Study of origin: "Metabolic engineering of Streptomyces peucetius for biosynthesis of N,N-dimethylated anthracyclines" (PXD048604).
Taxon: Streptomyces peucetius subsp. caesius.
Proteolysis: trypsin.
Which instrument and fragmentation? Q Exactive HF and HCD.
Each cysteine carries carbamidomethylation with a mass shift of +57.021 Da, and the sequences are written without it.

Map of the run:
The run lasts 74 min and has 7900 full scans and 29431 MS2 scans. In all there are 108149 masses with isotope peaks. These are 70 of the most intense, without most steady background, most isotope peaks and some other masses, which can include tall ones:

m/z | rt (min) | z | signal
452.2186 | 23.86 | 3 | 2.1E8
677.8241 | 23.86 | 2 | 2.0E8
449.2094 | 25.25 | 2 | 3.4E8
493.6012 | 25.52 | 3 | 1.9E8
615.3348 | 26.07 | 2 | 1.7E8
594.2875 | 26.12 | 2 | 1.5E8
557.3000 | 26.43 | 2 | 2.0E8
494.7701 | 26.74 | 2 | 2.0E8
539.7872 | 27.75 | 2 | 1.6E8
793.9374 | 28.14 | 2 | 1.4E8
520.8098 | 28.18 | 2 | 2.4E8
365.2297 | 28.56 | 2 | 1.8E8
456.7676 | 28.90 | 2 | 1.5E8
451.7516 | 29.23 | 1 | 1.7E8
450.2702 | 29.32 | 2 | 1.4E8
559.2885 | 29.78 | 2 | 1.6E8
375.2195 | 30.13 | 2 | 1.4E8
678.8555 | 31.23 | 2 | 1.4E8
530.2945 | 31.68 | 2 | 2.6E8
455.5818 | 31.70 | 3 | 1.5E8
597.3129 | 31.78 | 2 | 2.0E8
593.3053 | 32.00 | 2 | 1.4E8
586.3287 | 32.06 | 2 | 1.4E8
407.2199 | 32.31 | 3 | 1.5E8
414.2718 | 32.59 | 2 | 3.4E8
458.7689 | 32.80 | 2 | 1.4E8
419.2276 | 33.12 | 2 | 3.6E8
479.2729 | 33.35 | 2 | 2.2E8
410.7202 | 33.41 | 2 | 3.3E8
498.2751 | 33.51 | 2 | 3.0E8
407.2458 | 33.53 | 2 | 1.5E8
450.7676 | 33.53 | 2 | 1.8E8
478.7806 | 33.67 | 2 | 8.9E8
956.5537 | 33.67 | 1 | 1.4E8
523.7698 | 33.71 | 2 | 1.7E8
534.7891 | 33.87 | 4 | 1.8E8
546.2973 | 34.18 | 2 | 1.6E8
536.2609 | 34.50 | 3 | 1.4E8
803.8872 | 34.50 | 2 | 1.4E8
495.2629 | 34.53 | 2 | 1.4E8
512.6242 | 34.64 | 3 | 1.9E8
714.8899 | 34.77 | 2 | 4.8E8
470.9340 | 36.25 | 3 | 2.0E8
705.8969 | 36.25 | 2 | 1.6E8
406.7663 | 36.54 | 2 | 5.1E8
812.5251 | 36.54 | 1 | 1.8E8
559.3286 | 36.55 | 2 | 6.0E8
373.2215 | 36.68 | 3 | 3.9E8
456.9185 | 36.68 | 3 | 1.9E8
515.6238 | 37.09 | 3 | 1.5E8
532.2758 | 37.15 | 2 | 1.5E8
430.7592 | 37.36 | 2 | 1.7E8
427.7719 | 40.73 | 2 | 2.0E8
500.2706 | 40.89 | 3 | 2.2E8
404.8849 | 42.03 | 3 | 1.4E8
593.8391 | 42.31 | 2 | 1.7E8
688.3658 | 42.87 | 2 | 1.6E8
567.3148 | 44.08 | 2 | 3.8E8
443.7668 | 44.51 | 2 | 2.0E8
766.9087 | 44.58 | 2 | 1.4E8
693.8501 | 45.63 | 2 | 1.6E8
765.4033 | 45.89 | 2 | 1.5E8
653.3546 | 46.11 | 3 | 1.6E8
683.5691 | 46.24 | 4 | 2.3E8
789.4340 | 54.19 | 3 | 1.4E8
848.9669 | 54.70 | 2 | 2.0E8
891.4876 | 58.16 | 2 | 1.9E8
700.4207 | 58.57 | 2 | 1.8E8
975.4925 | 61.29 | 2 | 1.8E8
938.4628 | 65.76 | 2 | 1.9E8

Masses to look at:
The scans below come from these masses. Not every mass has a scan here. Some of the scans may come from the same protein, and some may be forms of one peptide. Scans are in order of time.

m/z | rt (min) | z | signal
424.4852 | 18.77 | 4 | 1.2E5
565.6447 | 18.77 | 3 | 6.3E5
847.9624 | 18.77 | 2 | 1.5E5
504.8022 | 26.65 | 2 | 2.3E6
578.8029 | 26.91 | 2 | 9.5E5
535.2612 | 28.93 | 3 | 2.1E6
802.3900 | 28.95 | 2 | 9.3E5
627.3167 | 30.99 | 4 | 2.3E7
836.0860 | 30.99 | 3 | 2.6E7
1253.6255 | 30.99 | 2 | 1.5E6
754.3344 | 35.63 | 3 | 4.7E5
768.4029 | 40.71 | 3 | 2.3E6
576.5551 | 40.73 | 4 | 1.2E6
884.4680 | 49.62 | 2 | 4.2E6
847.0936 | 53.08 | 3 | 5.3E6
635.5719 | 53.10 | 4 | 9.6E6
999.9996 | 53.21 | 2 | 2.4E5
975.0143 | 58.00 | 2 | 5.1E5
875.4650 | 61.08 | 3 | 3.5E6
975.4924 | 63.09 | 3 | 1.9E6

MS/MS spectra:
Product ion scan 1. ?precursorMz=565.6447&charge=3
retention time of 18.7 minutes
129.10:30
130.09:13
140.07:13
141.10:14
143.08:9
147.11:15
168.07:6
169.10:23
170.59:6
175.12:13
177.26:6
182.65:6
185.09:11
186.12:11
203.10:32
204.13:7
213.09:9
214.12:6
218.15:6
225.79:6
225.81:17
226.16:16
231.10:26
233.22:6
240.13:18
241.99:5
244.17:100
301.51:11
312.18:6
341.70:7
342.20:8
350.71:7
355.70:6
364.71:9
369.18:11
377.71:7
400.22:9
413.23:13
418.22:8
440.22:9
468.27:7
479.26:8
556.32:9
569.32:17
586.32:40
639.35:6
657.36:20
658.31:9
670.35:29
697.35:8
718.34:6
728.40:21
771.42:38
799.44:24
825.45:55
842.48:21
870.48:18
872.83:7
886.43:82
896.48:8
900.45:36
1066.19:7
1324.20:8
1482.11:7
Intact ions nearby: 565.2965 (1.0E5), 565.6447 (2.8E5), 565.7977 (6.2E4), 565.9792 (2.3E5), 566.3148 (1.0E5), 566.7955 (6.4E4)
Candidates: {"RKAETAAAAPAAPAAEAK": 0.99}
Peak labels: 825.45 = y9+, 586.32 = b5+, 129.10 = y1-H2O+, 670.35 = y15++, 799.44 = b8+, 728.40 = b7+, 842.48 = a9+, 657.36 = b6+, 870.48 = b9+, 240.13 = internal AAP, 147.11 = y1+, 130.09 = y1-NH3+, 413.23 = y9++, 369.18 = internal PAAE, 440.22 = internal PAAEA, 364.71 = b7++, 400.22 = b8++, 896.48 = y10+, 697.35 = y16-NH3++, 418.22 = y4+, 218.15 = y2+, 355.70 = b7-H2O++, 214.12 = internal AAA, 639.35 = b14++

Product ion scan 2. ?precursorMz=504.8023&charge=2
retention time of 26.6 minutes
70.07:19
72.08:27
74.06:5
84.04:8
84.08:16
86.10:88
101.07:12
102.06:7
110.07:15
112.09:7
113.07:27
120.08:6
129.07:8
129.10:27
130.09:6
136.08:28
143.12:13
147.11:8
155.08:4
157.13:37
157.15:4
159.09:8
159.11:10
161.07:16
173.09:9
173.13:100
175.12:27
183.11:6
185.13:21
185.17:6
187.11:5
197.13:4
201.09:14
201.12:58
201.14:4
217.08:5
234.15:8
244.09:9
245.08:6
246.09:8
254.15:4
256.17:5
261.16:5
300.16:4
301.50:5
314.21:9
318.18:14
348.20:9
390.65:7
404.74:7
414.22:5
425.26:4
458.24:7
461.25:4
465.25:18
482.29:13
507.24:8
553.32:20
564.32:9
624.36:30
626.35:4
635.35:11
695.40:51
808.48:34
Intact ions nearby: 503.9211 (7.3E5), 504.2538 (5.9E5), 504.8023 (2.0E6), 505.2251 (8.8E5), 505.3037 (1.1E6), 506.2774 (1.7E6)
Candidates: {"TVIAAAGHIR": 0.99}
Source protein: NAD(+) diphosphatase (nudC, A0ABY6IEX2)
Peak labels: 173.13 = a2+, 86.10 = L/I immonium, 201.12 = b2+, 695.40 = y7+, 157.13 = internal IA-CO, 808.48 = y8+, 624.36 = y6+, 72.08 = V immonium, 175.12 = y1+, 185.13 = internal IA, 553.32 = y5+, 110.07 = H immonium, 482.29 = y4+, 101.07 = internal AG-CO, 348.20 = y7++, 314.21 = b3+, 129.07 = internal AG, 112.09 = R-NH3 immonium, 404.74 = y8++, 183.11 = b2-H2O+, 74.06 = a1+, 256.17 = internal IAA, 425.26 = y3+

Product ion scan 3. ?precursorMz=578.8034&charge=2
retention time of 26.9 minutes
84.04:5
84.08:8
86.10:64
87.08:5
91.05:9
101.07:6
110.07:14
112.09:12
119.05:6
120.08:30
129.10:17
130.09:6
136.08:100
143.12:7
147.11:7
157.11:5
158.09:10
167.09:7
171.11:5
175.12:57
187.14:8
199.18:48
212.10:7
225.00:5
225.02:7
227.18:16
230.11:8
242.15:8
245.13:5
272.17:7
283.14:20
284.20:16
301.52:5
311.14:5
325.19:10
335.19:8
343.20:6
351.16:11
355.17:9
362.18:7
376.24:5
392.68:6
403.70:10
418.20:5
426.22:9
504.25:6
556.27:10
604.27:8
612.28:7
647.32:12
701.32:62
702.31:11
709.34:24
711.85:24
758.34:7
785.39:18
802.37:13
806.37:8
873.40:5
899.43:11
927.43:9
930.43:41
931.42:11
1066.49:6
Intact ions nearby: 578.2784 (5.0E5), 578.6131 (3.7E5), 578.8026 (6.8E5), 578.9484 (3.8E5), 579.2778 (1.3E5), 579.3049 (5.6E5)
Candidates: {"LLGATPGEQDR": 0.99}
Peak labels: 86.10 = L/I immonium, 701.32 = y6+, 175.12 = y1+, 199.18 = a2+, 930.43 = y9+, 284.20 = b3+, 227.18 = b2+, 802.37 = y7+, 112.09 = R-NH3 immonium, 351.16 = y6++, 158.09 = y1-NH3+, 242.15 = internal LGA, 230.11 = internal GAT, 604.27 = y5+, 212.10 = internal GAT-H2O, 101.07 = Q immonium, 392.68 = y7-H2O++, 343.20 = internal LGAT, 84.04 = E-H2O immonium, 418.20 = y3+, 873.40 = y8+, 157.11 = y1-H2O+

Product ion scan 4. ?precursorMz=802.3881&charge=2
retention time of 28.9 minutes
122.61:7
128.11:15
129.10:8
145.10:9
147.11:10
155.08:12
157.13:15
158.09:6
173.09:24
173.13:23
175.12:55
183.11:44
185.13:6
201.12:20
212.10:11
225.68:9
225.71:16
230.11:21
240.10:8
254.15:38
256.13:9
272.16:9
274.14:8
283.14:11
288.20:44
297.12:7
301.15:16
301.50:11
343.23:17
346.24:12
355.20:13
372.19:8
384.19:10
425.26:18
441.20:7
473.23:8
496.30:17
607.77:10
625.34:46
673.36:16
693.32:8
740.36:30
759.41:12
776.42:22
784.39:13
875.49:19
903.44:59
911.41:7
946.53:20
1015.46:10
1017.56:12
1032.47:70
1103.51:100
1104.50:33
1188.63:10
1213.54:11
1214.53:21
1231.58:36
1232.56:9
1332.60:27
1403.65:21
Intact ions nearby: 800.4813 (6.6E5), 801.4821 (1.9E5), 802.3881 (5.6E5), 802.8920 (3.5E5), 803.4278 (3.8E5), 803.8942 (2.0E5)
Candidates: {"VTATQAEYDEAHLR": 0.99}
Peak labels: 1103.51 = y9+, 1032.47 = y8+, 903.44 = y7+, 175.12 = y1+, 625.34 = y5+, 288.20 = y2+, 183.11 = b2-H2O+, 254.15 = b3-H2O+, 1231.58 = y10+, 740.36 = y6+, 1332.60 = y11+, 173.09 = internal TA, 173.13 = a2+, 1214.53 = y10-NH3+, 230.11 = internal TQ, 1403.65 = y12+, 201.12 = b2+, 425.26 = y3+, 496.30 = y4+, 301.15 = internal ATQ, 355.20 = b4-H2O+, 155.08 = internal TA-H2O, 212.10 = internal TQ-H2O, 283.14 = internal ATQ-H2O, 1213.54 = y10-H2O+, 607.77 = y10-NH3++, 1015.46 = y8-NH3+, 272.16 = b3+, 145.10 = internal TA-CO, 256.13 = internal TAT-H2O, 274.14 = internal TAT, 372.19 = internal ATQA, 693.32 = y12-H2O++, 158.09 = y1-NH3+

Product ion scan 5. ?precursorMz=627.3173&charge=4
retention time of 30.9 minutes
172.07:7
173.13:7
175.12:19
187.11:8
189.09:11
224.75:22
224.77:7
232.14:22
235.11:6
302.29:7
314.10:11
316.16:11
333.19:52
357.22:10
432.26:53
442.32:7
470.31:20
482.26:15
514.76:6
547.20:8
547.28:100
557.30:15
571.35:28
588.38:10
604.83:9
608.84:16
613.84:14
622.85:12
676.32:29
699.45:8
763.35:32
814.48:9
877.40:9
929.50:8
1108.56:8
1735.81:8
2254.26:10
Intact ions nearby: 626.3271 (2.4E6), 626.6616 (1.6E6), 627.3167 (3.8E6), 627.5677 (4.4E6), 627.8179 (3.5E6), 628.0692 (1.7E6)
Candidates: {"RVTITKDDTTIVDGGGNSEDVTGR": 0.99}
Peak labels: 547.28 = y5+, 432.26 = y4+, 333.19 = y3+, 763.35 = y7+, 676.32 = y6+, 571.35 = b5+, 232.14 = y2+, 470.31 = b4+, 175.12 = y1+, 557.30 = b10-H2O++, 613.84 = b11-H2O++, 622.85 = b11++, 316.16 = y3-NH3+, 357.22 = b3+, 814.48 = b7+, 877.40 = y8+, 929.50 = b8+, 699.45 = b6+, 172.07 = internal GN

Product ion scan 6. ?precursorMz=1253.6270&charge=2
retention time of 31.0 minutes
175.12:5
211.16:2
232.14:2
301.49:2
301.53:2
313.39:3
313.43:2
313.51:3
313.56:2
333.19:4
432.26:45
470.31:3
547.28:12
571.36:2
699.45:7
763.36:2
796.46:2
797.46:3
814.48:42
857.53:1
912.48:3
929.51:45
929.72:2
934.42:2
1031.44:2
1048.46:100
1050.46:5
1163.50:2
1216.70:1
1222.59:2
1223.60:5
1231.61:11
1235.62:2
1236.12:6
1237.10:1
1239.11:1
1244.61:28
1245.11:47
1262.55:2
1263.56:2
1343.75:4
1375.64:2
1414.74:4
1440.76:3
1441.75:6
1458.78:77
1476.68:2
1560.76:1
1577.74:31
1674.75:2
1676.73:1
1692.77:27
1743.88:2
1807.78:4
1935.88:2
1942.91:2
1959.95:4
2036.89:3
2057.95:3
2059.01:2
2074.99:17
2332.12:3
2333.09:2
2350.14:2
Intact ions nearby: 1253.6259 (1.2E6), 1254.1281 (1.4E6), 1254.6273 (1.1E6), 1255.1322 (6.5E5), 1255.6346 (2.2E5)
Same neutral mass as scan 5, at another charge and at about the same time. Shared peaks include scan 5's b7+, b8+, y1+, y2+, y3+, y4+, y5+ and y7+.
Candidates: {"RVTITKDDTTIVDGGGNSEDVTGR": 0.99}
Peak labels: 1048.46 = y11+, 1458.78 = b13+, 1245.11 = precursor-NH3++, 929.51 = b8+, 432.26 = y4+, 814.48 = b7+, 1577.74 = y16+, 1244.61 = precursor-H2O++, 1692.77 = y17+, 2074.99 = b20+, 547.28 = y5+, 699.45 = b6+, 1441.75 = b13-NH3+, 175.12 = y1+, 333.19 = y3+, 1343.75 = b12+, 1807.78 = y18+, 1959.95 = b19+, 1440.76 = b13-H2O+, 912.48 = b8-NH3+, 2057.95 = b20-NH3+, 797.46 = b7-NH3+, 2332.12 = b23+, 470.31 = b4+, 232.14 = y2+, 796.46 = b7-H2O+, 1375.64 = y14+, 1031.44 = y11-NH3+, 1263.56 = y13+ iso1, 1163.50 = y12+, 1262.55 = y13+, 1743.88 = b17+, 571.36 = b5+, 1674.75 = y17-H2O+, 763.36 = y7+, 2350.14 = y23+, 1476.68 = y15+, 2333.09 = y23-NH3+, 934.42 = y9+, 1935.88 = y19+

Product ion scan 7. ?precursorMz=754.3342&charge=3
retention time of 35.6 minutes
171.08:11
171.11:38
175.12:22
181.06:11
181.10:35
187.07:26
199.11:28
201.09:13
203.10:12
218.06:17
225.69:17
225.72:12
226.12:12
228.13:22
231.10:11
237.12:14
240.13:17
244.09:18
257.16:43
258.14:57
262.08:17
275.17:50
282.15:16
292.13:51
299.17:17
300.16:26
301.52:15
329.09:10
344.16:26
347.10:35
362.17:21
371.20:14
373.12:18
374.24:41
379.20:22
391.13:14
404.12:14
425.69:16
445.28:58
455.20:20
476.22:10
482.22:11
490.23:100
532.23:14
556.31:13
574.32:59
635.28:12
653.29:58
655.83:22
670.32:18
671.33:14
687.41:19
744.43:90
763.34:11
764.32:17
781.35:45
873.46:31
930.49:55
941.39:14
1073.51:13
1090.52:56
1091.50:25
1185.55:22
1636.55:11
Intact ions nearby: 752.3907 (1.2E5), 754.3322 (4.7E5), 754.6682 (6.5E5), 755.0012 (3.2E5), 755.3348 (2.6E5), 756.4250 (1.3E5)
Candidates: {"PTYQYQCTECGEGLEAVQK": 0.99}
Peak labels: 490.23 = b4+, 744.43 = y7+, 574.32 = y5+, 445.28 = y4+, 653.29 = b5+, 258.14 = y2-NH3+, 1090.52 = y10+, 930.49 = y9+, 292.13 = internal YQ, 275.17 = y2+, 781.35 = b6+, 257.16 = y2-H2O+, 374.24 = y3+, 171.11 = a2+, 181.10 = b2-H2O+, 347.10 = internal ECG, 873.46 = y8+, 199.11 = b2+, 187.07 = internal GE, 344.16 = b3-H2O+, 300.16 = internal EGL, 228.13 = internal VQ, 362.17 = b3+, 455.20 = internal YQY, 687.41 = y6+, 244.09 = internal GEG, 373.12 = internal CTE-H2O, 218.06 = internal CG, 764.32 = b6-NH3+, 299.17 = internal AVQ, 262.08 = internal CT, 282.15 = internal EGL-H2O, 404.12 = internal CGEG, 371.20 = internal GLEA, 391.13 = internal CTE, 941.39 = b7+, 556.31 = y5-H2O+, 201.09 = internal EA, 1073.51 = y10-NH3+, 203.10 = internal TE-CO, 635.28 = b5-H2O+, 231.10 = internal TE, 763.34 = b6-H2O+, 329.09 = internal ECG-H2O

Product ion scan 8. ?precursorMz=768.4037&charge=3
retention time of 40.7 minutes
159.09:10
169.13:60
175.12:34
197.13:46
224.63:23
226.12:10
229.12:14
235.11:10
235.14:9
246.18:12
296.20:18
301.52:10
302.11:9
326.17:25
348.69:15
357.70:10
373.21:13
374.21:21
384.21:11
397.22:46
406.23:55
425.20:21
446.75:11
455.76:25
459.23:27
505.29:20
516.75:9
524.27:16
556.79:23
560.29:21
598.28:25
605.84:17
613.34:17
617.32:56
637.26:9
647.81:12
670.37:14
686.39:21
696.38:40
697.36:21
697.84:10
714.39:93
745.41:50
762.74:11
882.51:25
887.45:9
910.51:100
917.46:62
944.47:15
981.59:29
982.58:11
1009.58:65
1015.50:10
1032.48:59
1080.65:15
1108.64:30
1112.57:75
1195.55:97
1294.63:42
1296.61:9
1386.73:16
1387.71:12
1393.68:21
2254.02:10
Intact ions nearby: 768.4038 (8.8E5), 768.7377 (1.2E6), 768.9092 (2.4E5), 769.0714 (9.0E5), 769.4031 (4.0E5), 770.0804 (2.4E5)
Candidates: {"RAGISAGTPVVVYDGDKGWGAAR": 0.99}
Peak labels: 910.51 = b10+, 1195.55 = y11+, 714.39 = b8+, 1009.58 = b11+, 917.46 = y9+, 169.13 = internal PV-CO, 1032.48 = y10+, 617.32 = y6+, 406.23 = b9++, 745.41 = y7+, 397.22 = b9-H2O++, 197.13 = internal PV, 1294.63 = y12+, 696.38 = b8-H2O+, 175.12 = y1+, 1108.64 = b12+, 981.59 = a11+, 459.23 = y9++, 882.51 = a10+, 455.76 = b10++, 598.28 = y11++, 1393.68 = y13+, 374.21 = y4+, 560.29 = y5+, 697.36 = b8-NH3+, 505.29 = b11++, 296.20 = internal PVV, 613.34 = b7+, 1386.73 = b14+, 944.47 = y19-H2O++, 348.69 = b8-H2O++, 1080.65 = a12+, 373.21 = y7++, 647.81 = y12++, 446.75 = b10-H2O++, 357.70 = b8++, 159.09 = W immonium, 516.75 = y10++

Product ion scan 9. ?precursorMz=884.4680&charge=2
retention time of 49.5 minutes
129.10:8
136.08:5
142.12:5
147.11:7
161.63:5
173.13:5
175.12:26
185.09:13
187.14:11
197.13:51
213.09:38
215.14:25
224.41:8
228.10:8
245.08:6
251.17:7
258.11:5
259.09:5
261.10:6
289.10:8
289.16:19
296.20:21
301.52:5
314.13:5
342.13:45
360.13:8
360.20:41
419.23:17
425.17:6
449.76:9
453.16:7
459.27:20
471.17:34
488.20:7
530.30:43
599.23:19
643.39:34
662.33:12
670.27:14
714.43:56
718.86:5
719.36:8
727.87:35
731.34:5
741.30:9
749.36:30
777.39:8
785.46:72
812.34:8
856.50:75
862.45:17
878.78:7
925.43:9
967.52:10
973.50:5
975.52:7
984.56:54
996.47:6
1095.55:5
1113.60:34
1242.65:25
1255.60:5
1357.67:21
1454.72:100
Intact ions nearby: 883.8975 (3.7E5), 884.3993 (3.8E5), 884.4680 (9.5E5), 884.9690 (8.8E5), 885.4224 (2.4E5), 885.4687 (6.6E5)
Candidates: {"LTVPDEEQAAALAVAGGR": 0.99}
Peak labels: 1454.72 = y15+, 856.50 = y10+, 785.46 = y9+, 714.43 = y8+, 984.56 = y11+, 197.13 = b2-H2O+, 342.13 = internal PDE, 530.30 = y6+, 360.20 = y4+, 213.09 = internal PD, 727.87 = y15++, 1113.60 = y12+, 471.17 = internal PDEE, 643.39 = y7+, 175.12 = y1+, 215.14 = b2+, 1242.65 = y13+, 1357.67 = y14+, 296.20 = b3-H2O+, 459.27 = y5+, 289.16 = y3+, 599.23 = internal PDEEQ, 670.27 = internal PDEEQA, 185.09 = internal PD-CO, 187.14 = a2+, 967.52 = y11-NH3+, 719.36 = y15-NH3++, 777.39 = y16++, 245.08 = internal DE, 258.11 = internal EQ, 718.86 = y15-H2O++, 259.09 = internal EE

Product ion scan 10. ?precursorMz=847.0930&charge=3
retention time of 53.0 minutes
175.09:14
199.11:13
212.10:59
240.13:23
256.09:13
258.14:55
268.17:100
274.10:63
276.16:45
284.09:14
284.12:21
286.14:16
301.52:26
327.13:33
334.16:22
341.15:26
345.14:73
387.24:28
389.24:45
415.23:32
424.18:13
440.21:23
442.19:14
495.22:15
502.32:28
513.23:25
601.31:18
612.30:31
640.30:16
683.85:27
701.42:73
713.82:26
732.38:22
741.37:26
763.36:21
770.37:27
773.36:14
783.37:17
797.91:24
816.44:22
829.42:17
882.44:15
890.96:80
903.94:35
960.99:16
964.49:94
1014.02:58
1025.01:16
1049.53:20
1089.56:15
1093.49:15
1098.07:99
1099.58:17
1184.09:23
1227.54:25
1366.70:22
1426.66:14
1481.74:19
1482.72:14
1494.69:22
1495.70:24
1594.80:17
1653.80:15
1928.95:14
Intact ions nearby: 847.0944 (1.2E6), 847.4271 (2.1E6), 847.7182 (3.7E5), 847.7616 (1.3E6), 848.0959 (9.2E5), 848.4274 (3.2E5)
Candidates: {"ATGDPAVFWLDEGRAHDAQLIEK": 0.99}
Peak labels: 268.17 = internal PAV, 1098.07 = y19++, 964.49 = y16++, 890.96 = y15++, 345.14 = b4+, 701.42 = y6+, 274.10 = internal TGD, 212.10 = b3-H2O+, 1014.02 = y17++, 258.14 = y2-H2O+, 276.16 = y2+, 389.24 = y3+, 327.13 = b4-H2O+, 415.23 = internal PAVF, 612.30 = b7+, 502.32 = y4+, 683.85 = y12++, 341.15 = internal GDPA, 741.37 = y13++, 513.23 = b6+, 797.91 = y14++, 1184.09 = y21++, 1366.70 = y12+, 732.38 = y13-H2O++, 816.44 = y7+, 334.16 = internal FW, 284.12 = internal DPA, 1049.53 = y18++, 1481.74 = y13+, 601.31 = internal PAVFW, 1594.80 = y14+, 1089.56 = y19-NH3++, 882.44 = y15-NH3++, 495.22 = b6-H2O+, 442.19 = b5+, 424.18 = b5-H2O+, 256.09 = internal TGD-H2O

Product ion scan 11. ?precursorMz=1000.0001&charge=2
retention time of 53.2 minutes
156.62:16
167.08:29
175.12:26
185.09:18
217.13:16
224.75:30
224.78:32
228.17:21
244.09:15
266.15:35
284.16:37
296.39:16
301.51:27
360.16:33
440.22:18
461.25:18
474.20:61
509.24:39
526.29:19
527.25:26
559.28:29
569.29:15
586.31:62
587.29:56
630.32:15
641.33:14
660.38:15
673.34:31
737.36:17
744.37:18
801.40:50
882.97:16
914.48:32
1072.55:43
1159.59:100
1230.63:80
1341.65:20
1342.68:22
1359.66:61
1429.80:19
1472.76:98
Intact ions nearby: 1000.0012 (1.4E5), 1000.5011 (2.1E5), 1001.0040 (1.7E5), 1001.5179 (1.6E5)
Candidates: {"GADPSVLEASASLGASPWQR": 0.99}
Source protein: ABC transporter permease subunit (OGH68_22460, A0ABY6IAH0)
Peak labels: 1159.59 = y11+, 1472.76 = y14+, 1230.63 = y12+, 586.31 = y4+, 1359.66 = y13+, 801.40 = y7+, 1072.55 = y10+, 509.24 = b6-H2O+, 284.16 = internal PSV, 266.15 = internal PSV-H2O, 914.48 = y8+, 673.34 = y5+, 167.08 = internal PS-H2O, 527.25 = b6+, 175.12 = y1+, 1341.65 = y13-H2O+, 526.29 = internal PSVLE, 185.09 = internal PS, 744.37 = y6+, 569.29 = y4-NH3+, 244.09 = b3+

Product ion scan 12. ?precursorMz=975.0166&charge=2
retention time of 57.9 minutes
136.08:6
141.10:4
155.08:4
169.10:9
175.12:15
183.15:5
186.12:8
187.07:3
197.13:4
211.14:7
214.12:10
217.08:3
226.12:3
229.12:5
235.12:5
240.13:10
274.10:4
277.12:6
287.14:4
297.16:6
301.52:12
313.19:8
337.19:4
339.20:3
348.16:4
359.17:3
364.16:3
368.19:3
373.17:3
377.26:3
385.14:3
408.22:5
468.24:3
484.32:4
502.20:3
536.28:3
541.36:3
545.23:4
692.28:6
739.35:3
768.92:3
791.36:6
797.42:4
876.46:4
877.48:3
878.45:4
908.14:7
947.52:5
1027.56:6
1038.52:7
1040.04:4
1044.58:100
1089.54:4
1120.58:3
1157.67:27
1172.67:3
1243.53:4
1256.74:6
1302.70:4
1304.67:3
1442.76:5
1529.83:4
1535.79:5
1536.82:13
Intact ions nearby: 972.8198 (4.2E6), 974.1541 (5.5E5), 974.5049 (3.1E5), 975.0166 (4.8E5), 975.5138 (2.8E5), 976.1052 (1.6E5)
Candidates: {"AAFESGEVLPPYGISIAAR via the M+1 peak": 0.90}
Source protein: NAD(+) diphosphatase (nudC, A0ABY6IEX2)
Peak labels: 1044.58 = y10+, 1157.67 = y11+, 175.12 = y1+, 211.14 = internal LP, 1256.74 = y12+, 1027.56 = y10-NH3+, 277.12 = internal FE, 791.36 = b8+, 692.28 = b7+, 136.08 = Y immonium, 947.52 = y9+, 229.12 = internal EV, 183.15 = internal LP-CO, 348.16 = internal AFE, 274.10 = internal ESG, 1529.83 = y15+, 545.23 = b6-H2O+, 217.08 = internal ES, 187.07 = internal GE

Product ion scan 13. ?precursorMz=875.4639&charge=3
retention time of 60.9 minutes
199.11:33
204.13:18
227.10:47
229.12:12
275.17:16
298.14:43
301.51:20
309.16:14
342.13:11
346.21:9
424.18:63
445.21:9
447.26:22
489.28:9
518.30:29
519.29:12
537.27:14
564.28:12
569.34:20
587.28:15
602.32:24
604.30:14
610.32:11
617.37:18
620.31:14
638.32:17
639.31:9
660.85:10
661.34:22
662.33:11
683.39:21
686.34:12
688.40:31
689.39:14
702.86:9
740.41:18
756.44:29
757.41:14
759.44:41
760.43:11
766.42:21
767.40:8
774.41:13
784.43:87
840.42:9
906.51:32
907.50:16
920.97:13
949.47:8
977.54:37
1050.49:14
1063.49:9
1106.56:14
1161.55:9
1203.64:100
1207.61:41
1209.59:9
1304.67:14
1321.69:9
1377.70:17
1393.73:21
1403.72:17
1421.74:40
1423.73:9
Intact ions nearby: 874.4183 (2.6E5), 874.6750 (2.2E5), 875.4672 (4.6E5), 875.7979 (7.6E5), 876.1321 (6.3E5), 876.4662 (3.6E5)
Candidates: {"ARDLINTPPNDLTPEAFAAVATAAGK": 0.99}
Peak labels: 1203.64 = y13+, 784.43 = b7+, 424.18 = internal PPND, 227.10 = internal PE, 298.14 = internal PEA, 759.44 = y9+, 1207.61 = b11+, 1421.74 = b13+, 977.54 = y11+, 199.11 = internal TP, 906.51 = y10+, 688.40 = y8+, 518.30 = y6+, 756.44 = a7+, 602.32 = y13++, 447.26 = y5+, 766.42 = b7-H2O+, 683.39 = b6+, 569.34 = b5+, 617.37 = y7+, 204.13 = y2+, 638.32 = internal PPNDLT, 1403.72 = b13-H2O+, 275.17 = y3+, 587.28 = internal PEAFAA, 1106.56 = y12+, 1304.67 = y14+, 309.16 = internal PPN, 604.30 = b11++, 537.27 = internal PPNDL, 920.97 = y19++, 229.12 = internal DL, 660.85 = b12++, 346.21 = y4+, 489.28 = y11++, 702.86 = b13-NH3++, 445.21 = internal PEAF, 767.40 = b7-NH3+

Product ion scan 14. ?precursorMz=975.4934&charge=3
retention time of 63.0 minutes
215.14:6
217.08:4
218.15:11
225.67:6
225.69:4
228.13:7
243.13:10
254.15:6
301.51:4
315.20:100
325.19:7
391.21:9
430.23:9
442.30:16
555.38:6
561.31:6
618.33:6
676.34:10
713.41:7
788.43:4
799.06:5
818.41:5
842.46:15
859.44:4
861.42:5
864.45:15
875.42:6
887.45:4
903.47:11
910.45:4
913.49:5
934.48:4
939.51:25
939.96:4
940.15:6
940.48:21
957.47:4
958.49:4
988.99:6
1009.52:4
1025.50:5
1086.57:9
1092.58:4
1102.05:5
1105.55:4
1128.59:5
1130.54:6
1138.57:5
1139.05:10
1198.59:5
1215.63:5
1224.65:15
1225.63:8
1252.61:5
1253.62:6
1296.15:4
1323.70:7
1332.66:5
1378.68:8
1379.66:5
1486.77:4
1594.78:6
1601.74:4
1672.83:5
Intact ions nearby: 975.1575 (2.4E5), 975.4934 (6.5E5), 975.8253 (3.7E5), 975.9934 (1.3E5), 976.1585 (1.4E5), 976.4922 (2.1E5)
Candidates: no reliable match

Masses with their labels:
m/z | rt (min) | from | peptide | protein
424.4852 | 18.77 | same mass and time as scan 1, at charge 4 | RKAETAAAAPAAPAAEAK | -
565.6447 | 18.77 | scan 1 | RKAETAAAAPAAPAAEAK | -
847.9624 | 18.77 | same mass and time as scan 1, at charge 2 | RKAETAAAAPAAPAAEAK | -
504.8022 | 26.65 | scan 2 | TVIAAAGHIR | nudC
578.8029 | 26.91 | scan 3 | LLGATPGEQDR | -
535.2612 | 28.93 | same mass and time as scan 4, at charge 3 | VTATQAEYDEAHLR | -
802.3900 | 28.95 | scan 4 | VTATQAEYDEAHLR | -
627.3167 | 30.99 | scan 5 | RVTITKDDTTIVDGGGNSEDVTGR | -
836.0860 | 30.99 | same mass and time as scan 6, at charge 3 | RVTITKDDTTIVDGGGNSEDVTGR | -
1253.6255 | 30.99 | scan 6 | RVTITKDDTTIVDGGGNSEDVTGR | -
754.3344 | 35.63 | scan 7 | PTYQYQCTECGEGLEAVQK | -
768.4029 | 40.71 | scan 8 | RAGISAGTPVVVYDGDKGWGAAR | -
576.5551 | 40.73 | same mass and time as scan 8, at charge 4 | RAGISAGTPVVVYDGDKGWGAAR | -
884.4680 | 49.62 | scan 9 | LTVPDEEQAAALAVAGGR | -
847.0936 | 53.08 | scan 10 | ATGDPAVFWLDEGRAHDAQLIEK | -
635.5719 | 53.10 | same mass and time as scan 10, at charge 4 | ATGDPAVFWLDEGRAHDAQLIEK | -
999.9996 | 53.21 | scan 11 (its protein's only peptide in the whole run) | GADPSVLEASASLGASPWQR | ABC transporter permease subunit (A0ABY6IAH0) (rests on one peptide)
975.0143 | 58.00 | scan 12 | AAFESGEVLPPYGISIAAR via the M+1 peak | nudC
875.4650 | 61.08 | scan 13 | ARDLINTPPNDLTPEAFAAVATAAGK | -
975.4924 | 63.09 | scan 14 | unknown | -

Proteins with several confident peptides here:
- Scans 2 and 12: 2 peptides of NAD(+) diphosphatase (nudC, A0ABY6IEX2). These scans cover residues 152-161 and 281-299 of its 316 residues.